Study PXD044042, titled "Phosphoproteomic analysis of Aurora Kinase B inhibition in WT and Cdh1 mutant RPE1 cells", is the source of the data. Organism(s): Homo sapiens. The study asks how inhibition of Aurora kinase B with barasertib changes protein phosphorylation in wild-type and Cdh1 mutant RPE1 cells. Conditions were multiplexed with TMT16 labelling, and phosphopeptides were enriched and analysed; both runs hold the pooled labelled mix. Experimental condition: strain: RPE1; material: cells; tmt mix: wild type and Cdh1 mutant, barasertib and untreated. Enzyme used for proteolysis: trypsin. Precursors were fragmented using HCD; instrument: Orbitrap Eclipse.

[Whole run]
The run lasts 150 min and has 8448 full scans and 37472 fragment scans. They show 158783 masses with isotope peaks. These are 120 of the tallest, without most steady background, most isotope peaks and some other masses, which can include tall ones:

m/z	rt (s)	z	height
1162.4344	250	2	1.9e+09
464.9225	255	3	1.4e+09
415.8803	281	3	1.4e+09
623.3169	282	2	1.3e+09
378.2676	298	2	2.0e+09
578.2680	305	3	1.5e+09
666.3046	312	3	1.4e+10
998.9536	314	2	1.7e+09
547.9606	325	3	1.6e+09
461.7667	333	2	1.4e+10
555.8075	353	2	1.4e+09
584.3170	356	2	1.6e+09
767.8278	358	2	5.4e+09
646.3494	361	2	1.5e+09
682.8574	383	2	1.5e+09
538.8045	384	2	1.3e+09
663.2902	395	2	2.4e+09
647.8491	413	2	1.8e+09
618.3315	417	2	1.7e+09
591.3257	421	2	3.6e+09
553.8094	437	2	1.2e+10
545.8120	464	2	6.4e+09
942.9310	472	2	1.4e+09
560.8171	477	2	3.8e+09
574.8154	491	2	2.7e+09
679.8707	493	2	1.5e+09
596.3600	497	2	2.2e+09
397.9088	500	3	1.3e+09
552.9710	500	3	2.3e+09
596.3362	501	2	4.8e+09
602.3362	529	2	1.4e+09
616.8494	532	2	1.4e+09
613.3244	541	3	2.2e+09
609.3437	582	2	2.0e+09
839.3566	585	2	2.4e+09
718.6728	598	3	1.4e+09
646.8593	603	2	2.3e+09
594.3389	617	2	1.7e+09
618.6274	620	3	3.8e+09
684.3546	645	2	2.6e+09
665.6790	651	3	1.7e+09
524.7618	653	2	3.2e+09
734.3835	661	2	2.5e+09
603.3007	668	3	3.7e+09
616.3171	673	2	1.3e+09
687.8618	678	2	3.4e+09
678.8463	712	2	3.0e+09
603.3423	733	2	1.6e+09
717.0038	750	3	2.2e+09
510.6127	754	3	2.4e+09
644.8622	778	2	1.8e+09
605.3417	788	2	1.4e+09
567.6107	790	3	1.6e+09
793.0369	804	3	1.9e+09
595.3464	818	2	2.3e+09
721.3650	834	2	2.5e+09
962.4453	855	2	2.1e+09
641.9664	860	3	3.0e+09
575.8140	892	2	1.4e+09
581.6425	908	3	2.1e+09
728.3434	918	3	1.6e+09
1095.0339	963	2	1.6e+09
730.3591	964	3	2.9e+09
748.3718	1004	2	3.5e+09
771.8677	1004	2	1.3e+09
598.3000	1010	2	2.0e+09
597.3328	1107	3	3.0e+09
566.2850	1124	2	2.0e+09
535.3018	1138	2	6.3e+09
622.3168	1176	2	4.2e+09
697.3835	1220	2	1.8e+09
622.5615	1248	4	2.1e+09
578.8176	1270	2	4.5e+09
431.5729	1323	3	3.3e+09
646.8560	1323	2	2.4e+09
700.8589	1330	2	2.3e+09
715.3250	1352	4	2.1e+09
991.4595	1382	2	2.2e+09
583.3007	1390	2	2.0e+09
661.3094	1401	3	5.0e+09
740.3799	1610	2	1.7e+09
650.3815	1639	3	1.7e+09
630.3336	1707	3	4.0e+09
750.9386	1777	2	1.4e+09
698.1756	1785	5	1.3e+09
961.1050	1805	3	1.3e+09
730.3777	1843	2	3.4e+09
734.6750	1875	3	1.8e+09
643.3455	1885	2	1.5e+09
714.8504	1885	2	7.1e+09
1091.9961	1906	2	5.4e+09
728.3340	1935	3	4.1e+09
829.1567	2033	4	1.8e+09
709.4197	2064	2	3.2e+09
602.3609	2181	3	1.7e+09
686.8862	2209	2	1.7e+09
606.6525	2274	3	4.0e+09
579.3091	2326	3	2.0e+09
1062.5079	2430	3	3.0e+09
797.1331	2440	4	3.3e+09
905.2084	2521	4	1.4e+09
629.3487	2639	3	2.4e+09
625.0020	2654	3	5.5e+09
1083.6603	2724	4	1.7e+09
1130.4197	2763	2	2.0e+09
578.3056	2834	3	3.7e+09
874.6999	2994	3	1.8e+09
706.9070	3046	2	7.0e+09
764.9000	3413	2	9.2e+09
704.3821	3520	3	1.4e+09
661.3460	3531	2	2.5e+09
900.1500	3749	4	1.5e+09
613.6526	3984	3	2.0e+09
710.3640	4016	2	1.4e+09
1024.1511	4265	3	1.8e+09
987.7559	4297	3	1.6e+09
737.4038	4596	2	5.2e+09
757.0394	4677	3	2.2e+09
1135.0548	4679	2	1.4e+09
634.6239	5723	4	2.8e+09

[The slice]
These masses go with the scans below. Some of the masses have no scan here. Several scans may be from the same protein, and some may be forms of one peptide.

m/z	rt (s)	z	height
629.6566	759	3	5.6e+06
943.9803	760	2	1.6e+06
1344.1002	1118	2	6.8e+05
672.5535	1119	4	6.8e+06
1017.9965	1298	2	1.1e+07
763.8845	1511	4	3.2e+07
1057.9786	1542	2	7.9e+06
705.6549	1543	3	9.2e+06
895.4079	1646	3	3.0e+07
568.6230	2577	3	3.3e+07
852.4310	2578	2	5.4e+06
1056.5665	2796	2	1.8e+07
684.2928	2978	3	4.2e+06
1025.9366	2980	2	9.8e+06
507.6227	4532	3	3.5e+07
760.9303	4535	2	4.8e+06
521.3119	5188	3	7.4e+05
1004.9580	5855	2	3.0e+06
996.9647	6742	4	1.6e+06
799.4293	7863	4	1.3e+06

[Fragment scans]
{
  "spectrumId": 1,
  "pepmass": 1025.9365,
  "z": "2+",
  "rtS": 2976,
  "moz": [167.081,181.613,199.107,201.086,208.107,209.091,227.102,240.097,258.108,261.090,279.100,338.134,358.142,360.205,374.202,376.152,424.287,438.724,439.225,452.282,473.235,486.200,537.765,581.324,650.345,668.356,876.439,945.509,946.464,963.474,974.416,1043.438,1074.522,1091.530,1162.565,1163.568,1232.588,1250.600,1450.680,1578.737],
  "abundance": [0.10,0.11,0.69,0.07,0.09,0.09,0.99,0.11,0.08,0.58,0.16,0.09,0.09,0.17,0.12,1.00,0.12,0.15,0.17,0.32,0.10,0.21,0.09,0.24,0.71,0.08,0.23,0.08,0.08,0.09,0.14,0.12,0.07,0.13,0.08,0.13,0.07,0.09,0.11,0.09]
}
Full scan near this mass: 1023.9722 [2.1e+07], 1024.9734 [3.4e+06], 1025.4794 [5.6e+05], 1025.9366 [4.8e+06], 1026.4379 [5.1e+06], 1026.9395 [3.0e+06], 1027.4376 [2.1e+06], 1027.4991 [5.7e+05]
Possible identities:
- [TMTpro]-FES[Phospho]PESQASAEQPEM (99%)
Peak labels:
m/z 199.107: int PE-CO
m/z 201.086: int AE
m/z 209.091: int PE-H2O
m/z 227.102: int PE
m/z 240.097: int EQ-H2O
m/z 258.108: int EQ
m/z 261.090: y2-H2O
m/z 279.100: y2
m/z 358.142: y3-H2O
m/z 376.152: y3
m/z 424.287: a1
m/z 452.282: b1
m/z 486.200: y4-H2O
m/z 581.324: b2
m/z 650.345: b3-H3PO4
m/z 876.439: b5-H3PO4
m/z 963.474: b6-H3PO4
m/z 974.416: b5
m/z 1043.438: b6-H2O
m/z 1091.530: b7-H3PO4
m/z 1162.565: b8-H3PO4

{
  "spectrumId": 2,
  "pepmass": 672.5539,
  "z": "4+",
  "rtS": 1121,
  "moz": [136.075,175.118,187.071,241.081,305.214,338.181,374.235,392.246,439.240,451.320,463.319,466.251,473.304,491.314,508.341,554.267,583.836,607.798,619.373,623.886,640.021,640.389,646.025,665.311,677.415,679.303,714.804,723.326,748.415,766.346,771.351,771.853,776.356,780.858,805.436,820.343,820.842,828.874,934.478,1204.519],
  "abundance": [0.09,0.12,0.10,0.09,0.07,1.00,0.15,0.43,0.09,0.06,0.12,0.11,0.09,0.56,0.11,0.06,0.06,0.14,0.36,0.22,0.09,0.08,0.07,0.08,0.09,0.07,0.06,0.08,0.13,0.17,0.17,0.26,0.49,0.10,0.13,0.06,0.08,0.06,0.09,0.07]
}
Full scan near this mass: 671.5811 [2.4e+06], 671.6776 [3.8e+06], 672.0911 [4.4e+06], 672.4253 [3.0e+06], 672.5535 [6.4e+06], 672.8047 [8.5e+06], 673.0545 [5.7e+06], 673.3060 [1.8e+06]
Possible identities:
- [TMTpro]-SVQEGENPDDGVRGS[Phospho]PPEDYR (99%)
Peak labels:
m/z 136.075: imm(Y)
m/z 175.118: y1
m/z 187.071: int EG
m/z 305.214: tag ion
m/z 338.181: y2
m/z 392.246: b1
m/z 463.319: a2
m/z 473.304: b2-H2O
m/z 491.314: b2
m/z 607.798: y11-H3PO4++
m/z 619.373: b3
m/z 665.311: y12-H3PO4++
m/z 679.303: y5
m/z 748.415: b4
m/z 771.351: y14-H3PO4++
m/z 771.853: y14-H3PO4++ iso1
m/z 776.356: y6
m/z 805.436: b5
m/z 820.343: y14++
m/z 820.842: y14++ iso1
m/z 934.478: b6

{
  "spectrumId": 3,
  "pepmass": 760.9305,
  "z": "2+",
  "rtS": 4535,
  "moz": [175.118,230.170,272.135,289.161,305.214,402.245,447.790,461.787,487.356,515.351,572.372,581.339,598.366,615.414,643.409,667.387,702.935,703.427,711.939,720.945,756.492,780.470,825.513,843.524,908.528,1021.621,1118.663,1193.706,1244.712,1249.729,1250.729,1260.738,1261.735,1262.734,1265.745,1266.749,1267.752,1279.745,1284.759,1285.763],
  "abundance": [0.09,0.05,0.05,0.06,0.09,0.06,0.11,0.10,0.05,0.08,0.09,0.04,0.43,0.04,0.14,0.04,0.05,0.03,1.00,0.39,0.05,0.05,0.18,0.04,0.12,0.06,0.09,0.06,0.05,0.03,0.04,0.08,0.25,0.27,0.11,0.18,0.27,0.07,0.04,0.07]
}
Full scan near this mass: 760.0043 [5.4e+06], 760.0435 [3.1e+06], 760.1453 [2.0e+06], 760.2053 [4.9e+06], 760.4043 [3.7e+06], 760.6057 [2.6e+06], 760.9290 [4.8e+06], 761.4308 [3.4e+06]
Possible identities:
- [TMTpro]-PLGAIS[Phospho]PVLNR (99%)
Peak labels:
m/z 175.118: y1
m/z 272.135: y2-NH3
m/z 289.161: y2
m/z 305.214: tag ion
m/z 402.245: y3
m/z 487.356: a2
m/z 515.351: b2
m/z 572.372: b3
m/z 581.339: y5-NH3
m/z 598.366: y5
m/z 615.414: a4
m/z 643.409: b4
m/z 667.387: y6-H3PO4
m/z 711.939: parent-H3PO4++
m/z 756.492: b5
m/z 780.470: y7-H3PO4
m/z 825.513: b6-H3PO4
m/z 908.528: y9-H3PO4

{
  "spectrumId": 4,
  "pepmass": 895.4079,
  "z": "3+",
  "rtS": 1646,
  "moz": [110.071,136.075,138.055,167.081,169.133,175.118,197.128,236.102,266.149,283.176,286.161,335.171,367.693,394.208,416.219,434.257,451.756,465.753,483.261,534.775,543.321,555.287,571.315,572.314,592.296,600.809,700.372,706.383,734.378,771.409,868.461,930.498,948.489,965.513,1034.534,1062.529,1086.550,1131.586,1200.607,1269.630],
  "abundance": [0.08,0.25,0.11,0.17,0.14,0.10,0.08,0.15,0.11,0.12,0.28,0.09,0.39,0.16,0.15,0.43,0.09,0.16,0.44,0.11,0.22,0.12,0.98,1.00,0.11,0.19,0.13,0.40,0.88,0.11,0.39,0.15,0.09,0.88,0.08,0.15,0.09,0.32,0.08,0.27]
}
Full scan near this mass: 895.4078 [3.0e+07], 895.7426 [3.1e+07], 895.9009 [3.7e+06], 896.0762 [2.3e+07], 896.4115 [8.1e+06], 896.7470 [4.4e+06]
Possible identities:
- [TMTpro]-EHYPVSS[Phospho]PSSPS[Phospho]PPAQPGGVSR (45%)
- [TMTpro]-EHYPVSSPSS[Phospho]PS[Phospho]PPAQPGGVSR (30%)
- [TMTpro]-EHYPVSSPS[Phospho]SPS[Phospho]PPAQPGGVSR (10%)
- [TMTpro]-EHYPVS[Phospho]SPSSPS[Phospho]PPAQPGGVSR (10%)
Peak labels for the first candidate:
m/z 110.071: imm(H)
m/z 136.075: imm(Y)
m/z 169.133: int PV-CO
m/z 175.118: y1
m/z 197.128: int PV
m/z 266.149: int PPA
m/z 286.161: b2++
m/z 367.693: b3++
m/z 394.208: int PPAQ
m/z 416.219: b4++
m/z 434.257: b1
m/z 465.753: b5++
m/z 483.261: y10++
m/z 543.321: a2
m/z 555.287: y6-NH3
m/z 571.315: b2
m/z 572.314: y6
m/z 700.372: y7
m/z 706.383: a3
m/z 734.378: b3
m/z 771.409: y8
m/z 868.461: y9
m/z 930.498: b5
m/z 948.489: y10-NH3
m/z 965.513: y10
m/z 1034.534: y11-H3PO4
m/z 1086.550: b7-H3PO4
m/z 1131.586: y12-H3PO4

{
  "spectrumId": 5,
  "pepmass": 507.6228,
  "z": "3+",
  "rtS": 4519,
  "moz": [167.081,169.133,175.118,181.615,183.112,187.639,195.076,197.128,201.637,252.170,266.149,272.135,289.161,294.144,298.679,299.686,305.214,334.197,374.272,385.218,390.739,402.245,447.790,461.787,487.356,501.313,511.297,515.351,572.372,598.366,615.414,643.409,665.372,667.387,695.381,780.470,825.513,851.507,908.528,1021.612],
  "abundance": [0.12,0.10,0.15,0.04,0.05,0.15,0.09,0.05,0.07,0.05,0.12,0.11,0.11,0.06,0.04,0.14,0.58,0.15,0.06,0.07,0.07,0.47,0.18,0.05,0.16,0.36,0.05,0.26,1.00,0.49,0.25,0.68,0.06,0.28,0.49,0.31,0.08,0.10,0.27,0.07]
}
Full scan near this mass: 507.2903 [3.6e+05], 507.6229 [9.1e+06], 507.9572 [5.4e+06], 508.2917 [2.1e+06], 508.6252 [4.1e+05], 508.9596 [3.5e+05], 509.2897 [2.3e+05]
Same neutral mass as scan 3, in a different charge state and at about the same time. Recurring here: that scan's b2, b3, b4, y1, y2, y3 and y5.
Possible identities:
- [TMTpro]-PLGAIS[Phospho]PVLNR (99%)
Peak labels:
m/z 169.133: int PV-CO
m/z 175.118: y1
m/z 197.128: int PV
m/z 272.135: y2-NH3
m/z 289.161: y2
m/z 299.686: y5++
m/z 305.214: tag ion
m/z 334.197: y6-H3PO4++
m/z 374.272: a1
m/z 385.218: y3-NH3
m/z 390.739: y7-H3PO4++
m/z 402.245: y3
m/z 487.356: a2
m/z 501.313: y4
m/z 515.351: b2
m/z 572.372: b3
m/z 598.366: y5
m/z 615.414: a4
m/z 643.409: b4
m/z 667.387: y6-H3PO4
m/z 780.470: y7-H3PO4
m/z 825.513: b6-H3PO4
m/z 851.507: y8-H3PO4
m/z 908.528: y9-H3PO4
m/z 1021.612: y10-H3PO4

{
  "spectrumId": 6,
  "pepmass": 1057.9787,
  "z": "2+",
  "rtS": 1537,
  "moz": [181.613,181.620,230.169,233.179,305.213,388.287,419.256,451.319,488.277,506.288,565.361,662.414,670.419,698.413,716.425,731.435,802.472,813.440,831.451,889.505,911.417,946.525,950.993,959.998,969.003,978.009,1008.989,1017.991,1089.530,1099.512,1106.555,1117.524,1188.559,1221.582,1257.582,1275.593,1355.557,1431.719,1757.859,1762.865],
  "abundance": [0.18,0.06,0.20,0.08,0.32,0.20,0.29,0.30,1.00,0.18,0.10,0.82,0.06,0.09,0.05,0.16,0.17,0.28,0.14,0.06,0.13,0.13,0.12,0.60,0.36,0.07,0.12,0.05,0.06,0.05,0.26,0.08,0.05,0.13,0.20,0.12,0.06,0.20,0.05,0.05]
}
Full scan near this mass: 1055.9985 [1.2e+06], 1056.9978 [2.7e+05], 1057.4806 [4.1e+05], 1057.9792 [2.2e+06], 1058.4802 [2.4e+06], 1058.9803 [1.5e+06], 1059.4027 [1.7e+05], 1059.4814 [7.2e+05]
Possible identities:
- [TMTpro]-NS[Phospho]PLDC[Carbamidomethyl]GSAS[Phospho]PNK[TMTpro] (99%)
Peak labels:
m/z 305.213: tag ion
m/z 419.256: b1
m/z 451.319: y1
m/z 488.277: b2-H3PO4
m/z 565.361: y2
m/z 662.414: y3
m/z 698.413: b4-H3PO4
m/z 731.435: y4-H3PO4
m/z 802.472: y5-H3PO4
m/z 813.440: b5-H3PO4
m/z 889.505: y6-H3PO4
m/z 911.417: b5
m/z 946.525: y7-H3PO4
m/z 1008.989: parent-H3PO4++
m/z 1106.555: y8-H3PO4
m/z 1117.524: b8-H3PO4
m/z 1188.559: b9-H3PO4
m/z 1221.582: y9-H3PO4
m/z 1355.557: b10-H3PO4
m/z 1431.719: y11-H3PO4

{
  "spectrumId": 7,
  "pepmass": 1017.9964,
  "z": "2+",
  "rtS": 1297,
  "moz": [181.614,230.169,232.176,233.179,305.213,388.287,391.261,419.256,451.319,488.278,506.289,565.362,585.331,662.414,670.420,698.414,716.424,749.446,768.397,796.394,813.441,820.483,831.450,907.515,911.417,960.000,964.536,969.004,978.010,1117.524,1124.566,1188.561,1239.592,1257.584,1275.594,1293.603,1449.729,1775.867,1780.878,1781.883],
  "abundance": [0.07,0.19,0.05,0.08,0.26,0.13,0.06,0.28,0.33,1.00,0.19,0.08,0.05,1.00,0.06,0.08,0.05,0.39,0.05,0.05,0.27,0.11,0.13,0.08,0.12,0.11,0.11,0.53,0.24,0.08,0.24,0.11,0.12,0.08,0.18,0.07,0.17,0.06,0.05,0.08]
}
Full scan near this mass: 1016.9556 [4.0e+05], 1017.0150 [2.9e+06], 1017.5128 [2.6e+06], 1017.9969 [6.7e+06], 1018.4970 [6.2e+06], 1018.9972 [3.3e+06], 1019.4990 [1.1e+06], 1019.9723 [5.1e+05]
Compared with scan 6, this peptide measures about 79.96 Da lighter. The peaks in common include that scan's b1, b5, y1, y2 and y3.
Possible identities:
- [TMTpro]-NS[Phospho]PLDC[Carbamidomethyl]GSASPNK[TMTpro] (99%)
Peak labels:
m/z 305.213: tag ion
m/z 391.261: a1
m/z 419.256: b1
m/z 451.319: y1
m/z 488.278: b2-H3PO4
m/z 565.362: y2
m/z 585.331: b3-H3PO4
m/z 662.414: y3
m/z 698.414: b4-H3PO4
m/z 749.446: y4
m/z 768.397: a4
m/z 796.394: b4
m/z 813.441: b5-H3PO4
m/z 820.483: y5
m/z 907.515: y6
m/z 911.417: b5
m/z 964.536: y7
m/z 969.004: parent-H3PO4++
m/z 1117.524: b8-H3PO4
m/z 1124.566: y8
m/z 1188.561: b9-H3PO4
m/z 1239.592: y9
m/z 1275.594: b10-H3PO4
m/z 1449.729: y11

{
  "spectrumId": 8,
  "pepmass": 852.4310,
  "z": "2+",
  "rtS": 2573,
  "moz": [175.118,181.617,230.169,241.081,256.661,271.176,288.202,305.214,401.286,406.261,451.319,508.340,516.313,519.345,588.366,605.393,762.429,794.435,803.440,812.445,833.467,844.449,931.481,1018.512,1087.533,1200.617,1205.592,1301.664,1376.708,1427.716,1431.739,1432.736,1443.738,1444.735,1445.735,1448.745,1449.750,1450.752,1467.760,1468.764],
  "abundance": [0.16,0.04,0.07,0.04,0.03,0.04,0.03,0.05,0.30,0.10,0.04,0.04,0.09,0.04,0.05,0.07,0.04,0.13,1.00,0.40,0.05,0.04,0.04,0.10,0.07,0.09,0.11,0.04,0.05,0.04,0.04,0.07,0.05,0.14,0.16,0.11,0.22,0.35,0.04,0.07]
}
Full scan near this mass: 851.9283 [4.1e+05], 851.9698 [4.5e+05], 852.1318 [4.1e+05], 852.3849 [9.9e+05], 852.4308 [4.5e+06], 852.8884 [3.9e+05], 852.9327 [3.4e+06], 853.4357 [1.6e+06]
Possible identities:
- [TMTpro]-TLS[Phospho]SSAQEDIIR (98%)
Peak labels:
m/z 175.118: y1
m/z 271.176: y2-NH3
m/z 288.202: y2
m/z 305.214: tag ion
m/z 401.286: y3
m/z 406.261: b1
m/z 516.313: y4
m/z 519.345: b2
m/z 588.366: b3-H3PO4
m/z 762.429: b5-H3PO4
m/z 803.440: parent-H3PO4++
m/z 833.467: b6-H3PO4
m/z 844.449: y7
m/z 931.481: y8
m/z 1018.512: y9
m/z 1087.533: y10-H3PO4
m/z 1200.617: y11-H3PO4
m/z 1205.592: b9-H3PO4

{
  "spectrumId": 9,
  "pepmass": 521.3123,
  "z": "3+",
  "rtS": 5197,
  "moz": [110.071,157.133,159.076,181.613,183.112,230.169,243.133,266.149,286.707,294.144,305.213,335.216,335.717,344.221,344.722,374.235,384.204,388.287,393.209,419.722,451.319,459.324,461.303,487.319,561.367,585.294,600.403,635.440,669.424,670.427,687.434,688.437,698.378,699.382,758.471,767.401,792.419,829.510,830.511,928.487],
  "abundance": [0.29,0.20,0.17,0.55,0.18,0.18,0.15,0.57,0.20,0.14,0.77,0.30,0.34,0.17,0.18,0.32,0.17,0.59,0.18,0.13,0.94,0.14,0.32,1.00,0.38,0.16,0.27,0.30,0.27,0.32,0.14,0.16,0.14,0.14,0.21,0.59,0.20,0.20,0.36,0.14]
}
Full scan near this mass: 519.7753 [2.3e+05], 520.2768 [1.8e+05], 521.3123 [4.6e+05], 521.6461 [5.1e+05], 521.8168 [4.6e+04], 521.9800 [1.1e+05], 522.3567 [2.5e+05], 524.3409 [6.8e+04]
Possible identities:
- [TMTpro]-S[Phospho]LLSAALAK[TMTpro] (99%)
Peak labels:
m/z 305.213: tag ion
m/z 451.319: y1
m/z 487.319: b2-H3PO4
m/z 585.294: b2
m/z 600.403: b3-H3PO4
m/z 635.440: y3
m/z 687.434: b4-H3PO4
m/z 698.378: b3
m/z 758.471: b5-H3PO4
m/z 767.401: b4-H2O
m/z 829.510: b6-H3PO4

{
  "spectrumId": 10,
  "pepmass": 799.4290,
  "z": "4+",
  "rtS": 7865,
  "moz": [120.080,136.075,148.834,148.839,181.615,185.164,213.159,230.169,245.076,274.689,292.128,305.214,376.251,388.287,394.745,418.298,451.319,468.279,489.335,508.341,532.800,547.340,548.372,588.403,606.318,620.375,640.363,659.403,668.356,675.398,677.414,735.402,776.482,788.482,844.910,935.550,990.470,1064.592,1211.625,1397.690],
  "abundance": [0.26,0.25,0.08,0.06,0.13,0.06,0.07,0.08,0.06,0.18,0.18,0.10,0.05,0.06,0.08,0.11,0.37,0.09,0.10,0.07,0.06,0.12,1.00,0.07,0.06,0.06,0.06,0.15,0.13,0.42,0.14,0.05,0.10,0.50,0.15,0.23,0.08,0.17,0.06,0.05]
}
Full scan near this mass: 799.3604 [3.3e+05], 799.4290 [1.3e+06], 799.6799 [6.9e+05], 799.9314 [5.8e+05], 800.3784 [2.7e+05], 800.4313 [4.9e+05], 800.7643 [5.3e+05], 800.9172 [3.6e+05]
Possible identities:
- [TMTpro]-LEQLFEM[Oxidation]ADQYQYQVVLVEPK[TMTpro] (99%)
Peak labels:
m/z 120.080: imm(F)
m/z 136.075: imm(Y)
m/z 185.164: int VL-CO
m/z 213.159: int VL
m/z 274.689: y2++
m/z 292.128: int QY
m/z 305.214: tag ion
m/z 418.298: b1
m/z 451.319: y1
m/z 547.340: b2
m/z 548.372: y2
m/z 659.403: y3-H2O
m/z 675.398: b3
m/z 677.414: y3
m/z 776.482: y4
m/z 788.482: b4
m/z 935.550: b5
m/z 1064.592: b6
m/z 1211.625: b7
m/z 1397.690: b9

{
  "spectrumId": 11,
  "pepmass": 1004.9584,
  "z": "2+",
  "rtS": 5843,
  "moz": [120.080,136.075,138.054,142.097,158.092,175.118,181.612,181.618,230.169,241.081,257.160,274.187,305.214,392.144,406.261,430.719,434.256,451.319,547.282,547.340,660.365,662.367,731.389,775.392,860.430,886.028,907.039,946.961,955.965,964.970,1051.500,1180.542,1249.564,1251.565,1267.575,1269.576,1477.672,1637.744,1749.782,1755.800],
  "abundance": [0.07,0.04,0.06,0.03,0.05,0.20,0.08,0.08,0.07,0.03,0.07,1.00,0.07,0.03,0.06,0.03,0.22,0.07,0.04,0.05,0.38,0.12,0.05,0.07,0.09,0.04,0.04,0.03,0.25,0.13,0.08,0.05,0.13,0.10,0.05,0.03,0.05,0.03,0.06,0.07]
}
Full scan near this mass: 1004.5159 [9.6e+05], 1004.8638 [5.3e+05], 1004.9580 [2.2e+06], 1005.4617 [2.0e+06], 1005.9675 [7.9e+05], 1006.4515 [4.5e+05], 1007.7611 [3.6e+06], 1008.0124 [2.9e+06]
Possible identities:
- [TMTpro]-ELDS[Phospho]EFEDLASDVR (99%)
Peak labels:
m/z 120.080: imm(F)
m/z 158.092: y1-NH3
m/z 175.118: y1
m/z 257.160: y2-NH3
m/z 274.187: y2
m/z 305.214: tag ion
m/z 392.144: int FED
m/z 406.261: a1
m/z 434.256: b1
m/z 547.282: y5
m/z 547.340: b2
m/z 660.365: y6
m/z 662.367: b3
m/z 731.389: b4-H3PO4
m/z 775.392: y7
m/z 860.430: b5-H3PO4
m/z 955.965: parent-H3PO4++
m/z 1051.500: y9
m/z 1180.542: y10
m/z 1249.564: y11-H3PO4
m/z 1251.565: b8-H3PO4
m/z 1477.672: y13-H3PO4
m/z 1637.744: b12-H3PO4

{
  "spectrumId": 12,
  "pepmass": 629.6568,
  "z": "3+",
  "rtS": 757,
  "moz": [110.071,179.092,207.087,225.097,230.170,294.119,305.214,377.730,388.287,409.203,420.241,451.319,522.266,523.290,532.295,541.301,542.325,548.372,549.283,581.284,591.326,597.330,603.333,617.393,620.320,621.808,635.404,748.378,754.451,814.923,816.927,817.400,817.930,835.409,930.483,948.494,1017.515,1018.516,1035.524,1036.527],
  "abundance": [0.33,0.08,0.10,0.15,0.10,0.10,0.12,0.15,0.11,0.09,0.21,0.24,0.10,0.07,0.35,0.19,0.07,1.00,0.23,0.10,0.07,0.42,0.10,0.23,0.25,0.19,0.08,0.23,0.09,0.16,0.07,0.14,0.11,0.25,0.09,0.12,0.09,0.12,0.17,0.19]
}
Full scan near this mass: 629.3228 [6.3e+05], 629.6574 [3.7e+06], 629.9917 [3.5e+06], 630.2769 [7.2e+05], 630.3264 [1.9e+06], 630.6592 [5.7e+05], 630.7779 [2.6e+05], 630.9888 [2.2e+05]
Possible identities:
- [TMTpro]-DEAQSLSHS[Phospho]PK[TMTpro] (99%)
Peak labels:
m/z 110.071: imm(H)
m/z 207.087: int SH-H2O
m/z 225.097: int SH
m/z 305.214: tag ion
m/z 377.730: y4-H3PO4++
m/z 420.241: b1
m/z 451.319: y1
m/z 548.372: y2
m/z 549.283: b2
m/z 617.393: y3-H3PO4
m/z 620.320: b3
m/z 748.378: b4
m/z 754.451: y4-H3PO4
m/z 817.400: b5-H2O
m/z 835.409: b5
m/z 930.483: b6-H2O
m/z 948.494: b6
m/z 1017.515: b7-H2O
m/z 1018.516: b7-H2O iso1
m/z 1035.524: b7
m/z 1036.527: b7 iso1

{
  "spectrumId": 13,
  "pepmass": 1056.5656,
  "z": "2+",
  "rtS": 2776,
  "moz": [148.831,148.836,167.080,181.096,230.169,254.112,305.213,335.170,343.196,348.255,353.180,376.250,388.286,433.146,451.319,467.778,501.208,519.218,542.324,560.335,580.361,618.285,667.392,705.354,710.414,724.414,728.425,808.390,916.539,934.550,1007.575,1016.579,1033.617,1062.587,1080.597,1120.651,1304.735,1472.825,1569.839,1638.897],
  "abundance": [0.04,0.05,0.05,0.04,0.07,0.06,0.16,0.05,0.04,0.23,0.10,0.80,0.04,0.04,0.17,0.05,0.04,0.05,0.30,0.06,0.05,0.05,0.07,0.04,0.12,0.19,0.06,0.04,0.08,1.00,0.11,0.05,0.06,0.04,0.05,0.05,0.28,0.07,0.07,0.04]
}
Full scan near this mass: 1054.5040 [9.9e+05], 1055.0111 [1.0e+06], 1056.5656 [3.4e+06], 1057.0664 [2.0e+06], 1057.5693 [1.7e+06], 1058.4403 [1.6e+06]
Possible identities:
- [TMTpro]-APS[Phospho]PAPSSVPLGSEK[TMTpro] (99%)
Peak labels:
m/z 305.213: tag ion
m/z 348.255: a1
m/z 353.180: int PAPS
m/z 376.250: b1
m/z 433.146: int PS[Phospho]PA
m/z 451.319: y1
m/z 542.324: b3-H3PO4
m/z 580.361: y2
m/z 667.392: y3
m/z 710.414: b5-H3PO4
m/z 724.414: y4
m/z 808.390: b5
m/z 916.539: y6-H2O
m/z 934.550: y6
m/z 1007.575: parent-H3PO4++
m/z 1033.617: y7
m/z 1080.597: b9-H3PO4
m/z 1120.651: y8
m/z 1304.735: y10
m/z 1472.825: y12
m/z 1638.897: y14-H3PO4

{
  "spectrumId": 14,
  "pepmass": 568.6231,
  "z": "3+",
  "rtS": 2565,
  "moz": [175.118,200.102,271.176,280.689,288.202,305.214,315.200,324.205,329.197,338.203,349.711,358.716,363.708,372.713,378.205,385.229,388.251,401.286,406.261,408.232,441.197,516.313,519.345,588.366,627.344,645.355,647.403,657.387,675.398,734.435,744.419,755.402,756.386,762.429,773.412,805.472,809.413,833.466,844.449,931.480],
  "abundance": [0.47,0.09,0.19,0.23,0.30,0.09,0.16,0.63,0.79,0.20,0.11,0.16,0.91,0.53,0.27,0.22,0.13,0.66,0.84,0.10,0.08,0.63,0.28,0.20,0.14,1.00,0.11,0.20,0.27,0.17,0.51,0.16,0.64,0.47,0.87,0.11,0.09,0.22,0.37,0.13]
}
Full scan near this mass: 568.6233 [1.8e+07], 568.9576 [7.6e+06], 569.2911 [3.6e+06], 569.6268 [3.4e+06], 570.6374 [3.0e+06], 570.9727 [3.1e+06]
Same neutral mass as scan 8, in a different charge state and at about the same time. Recurring here: scan 8's b1, b2, y1, y2, y3, y4, y7 and y8.
Possible identities:
- [TMTpro]-TLS[Phospho]SSAQEDIIR (75%)
- [TMTpro]-TLSS[Phospho]SAQEDIIR (20%)
Peak labels for the first candidate:
m/z 175.118: y1
m/z 200.102: int AQ
m/z 271.176: y2-NH3
m/z 288.202: y2
m/z 305.214: tag ion
m/z 378.205: y6-H2O++
m/z 401.286: y3
m/z 406.261: b1
m/z 516.313: y4
m/z 519.345: b2
m/z 588.366: b3-H3PO4
m/z 627.344: y5-H2O
m/z 645.355: y5
m/z 675.398: b4-H3PO4
m/z 755.402: y6-H2O
m/z 756.386: y6-NH3
m/z 762.429: b5-H3PO4
m/z 773.412: y6
m/z 833.466: b6-H3PO4
m/z 844.449: y7
m/z 931.480: y8

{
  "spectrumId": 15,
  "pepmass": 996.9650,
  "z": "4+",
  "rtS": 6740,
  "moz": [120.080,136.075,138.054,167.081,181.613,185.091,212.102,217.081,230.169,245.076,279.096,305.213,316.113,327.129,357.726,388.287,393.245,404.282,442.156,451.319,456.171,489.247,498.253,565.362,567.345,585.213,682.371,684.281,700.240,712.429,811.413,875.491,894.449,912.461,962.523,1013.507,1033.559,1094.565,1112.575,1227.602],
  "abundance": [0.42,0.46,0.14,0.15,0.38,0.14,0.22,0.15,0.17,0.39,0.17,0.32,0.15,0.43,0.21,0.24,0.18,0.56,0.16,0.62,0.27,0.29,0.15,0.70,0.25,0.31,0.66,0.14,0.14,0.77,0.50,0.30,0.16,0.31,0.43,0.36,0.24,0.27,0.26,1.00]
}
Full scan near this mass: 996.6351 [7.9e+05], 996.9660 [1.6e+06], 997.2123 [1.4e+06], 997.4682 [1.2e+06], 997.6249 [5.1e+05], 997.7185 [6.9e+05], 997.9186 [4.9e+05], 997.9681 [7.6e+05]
Possible identities:
- [TMTpro]-VYDETTVDPNDEEVAYDEATDEFASYFNK[TMTpro] (99%)
Peak labels:
m/z 120.080: imm(F)
m/z 136.075: imm(Y)
m/z 212.102: int PN
m/z 217.081: int TD
m/z 245.076: int DE
m/z 279.096: int YD
m/z 305.213: tag ion
m/z 316.113: int DEA
m/z 327.129: int DPN
m/z 404.282: b1
m/z 442.156: int DPND
m/z 451.319: y1
m/z 456.171: int PNDE
m/z 565.362: y2
m/z 567.345: b2
m/z 585.213: int PNDEE
m/z 682.371: b3
m/z 684.281: int PNDEEV
m/z 712.429: y3
m/z 811.413: b4
m/z 875.491: y4
m/z 894.449: b5-H2O
m/z 912.461: b5
m/z 962.523: y5
m/z 1013.507: b6
m/z 1033.559: y6
m/z 1094.565: b7-H2O
m/z 1112.575: b7
m/z 1227.602: b8

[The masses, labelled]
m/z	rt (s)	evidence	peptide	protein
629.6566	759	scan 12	[TMTpro]-DEAQSLSHS[Phospho]PK[TMTpro]	PDZD8
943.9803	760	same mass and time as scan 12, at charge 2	[TMTpro]-DEAQSLSHS[Phospho]PK[TMTpro]	PDZD8
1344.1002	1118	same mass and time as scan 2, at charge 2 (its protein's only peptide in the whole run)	[TMTpro]-SVQEGENPDDGVRGS[Phospho]PPEDYR	RBM34 (rests on one peptide)
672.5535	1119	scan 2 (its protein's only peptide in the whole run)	[TMTpro]-SVQEGENPDDGVRGS[Phospho]PPEDYR	RBM34 (rests on one peptide)
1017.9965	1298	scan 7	[TMTpro]-NS[Phospho]PLDC[Carbamidomethyl]GSASPNK[TMTpro]	ANKRD17
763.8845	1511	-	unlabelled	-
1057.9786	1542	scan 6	[TMTpro]-NS[Phospho]PLDC[Carbamidomethyl]GSAS[Phospho]PNK[TMTpro]	ANKRD17
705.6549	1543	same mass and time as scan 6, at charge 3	[TMTpro]-NS[Phospho]PLDC[Carbamidomethyl]GSAS[Phospho]PNK[TMTpro]	ANKRD17
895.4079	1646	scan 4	[TMTpro]-EHYPVSS[Phospho]PSSPS[Phospho]PPAQPGGVSR (site uncertain)	ANKRD17
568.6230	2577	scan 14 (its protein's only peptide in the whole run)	[TMTpro]-TLS[Phospho]SSAQEDIIR (site uncertain)	SH2D4A (rests on one peptide)
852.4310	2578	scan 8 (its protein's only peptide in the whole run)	[TMTpro]-TLS[Phospho]SSAQEDIIR	SH2D4A (rests on one peptide)
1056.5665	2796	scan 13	[TMTpro]-APS[Phospho]PAPSSVPLGSEK[TMTpro]	ANKRD17
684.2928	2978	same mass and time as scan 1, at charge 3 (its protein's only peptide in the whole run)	[TMTpro]-FES[Phospho]PESQASAEQPEM	VPS26A (rests on one peptide)
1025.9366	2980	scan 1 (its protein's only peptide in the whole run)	[TMTpro]-FES[Phospho]PESQASAEQPEM	VPS26A (rests on one peptide)
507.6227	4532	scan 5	[TMTpro]-PLGAIS[Phospho]PVLNR	PDZD8
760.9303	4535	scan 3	[TMTpro]-PLGAIS[Phospho]PVLNR	PDZD8
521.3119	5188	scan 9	[TMTpro]-S[Phospho]LLSAALAK[TMTpro]	PDZD8
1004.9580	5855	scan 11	[TMTpro]-ELDS[Phospho]EFEDLASDVR	PDZD8
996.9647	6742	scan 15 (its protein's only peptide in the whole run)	[TMTpro]-VYDETTVDPNDEEVAYDEATDEFASYFNK[TMTpro]	RPF1 (rests on one peptide)
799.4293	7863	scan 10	[TMTpro]-LEQLFEM[Oxidation]ADQYQYQVVLVEPK[TMTpro]	CNP

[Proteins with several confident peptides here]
- Scans 3, 5, 9, 11 and 12: 4 peptides of PDZ domain-containing protein 8 (PDZD8, Q8NEN9). These scans cover residues 493-506, 513-523, 533-543 and 1071-1079 of its 1154 residues.
- Scans 4, 6, 7 and 13: 3 peptides of Ankyrin repeat domain-containing protein 17 (ANKRD17, O75179). These scans cover residues 2036-2070 and 2399-2413 of its 2603 residues.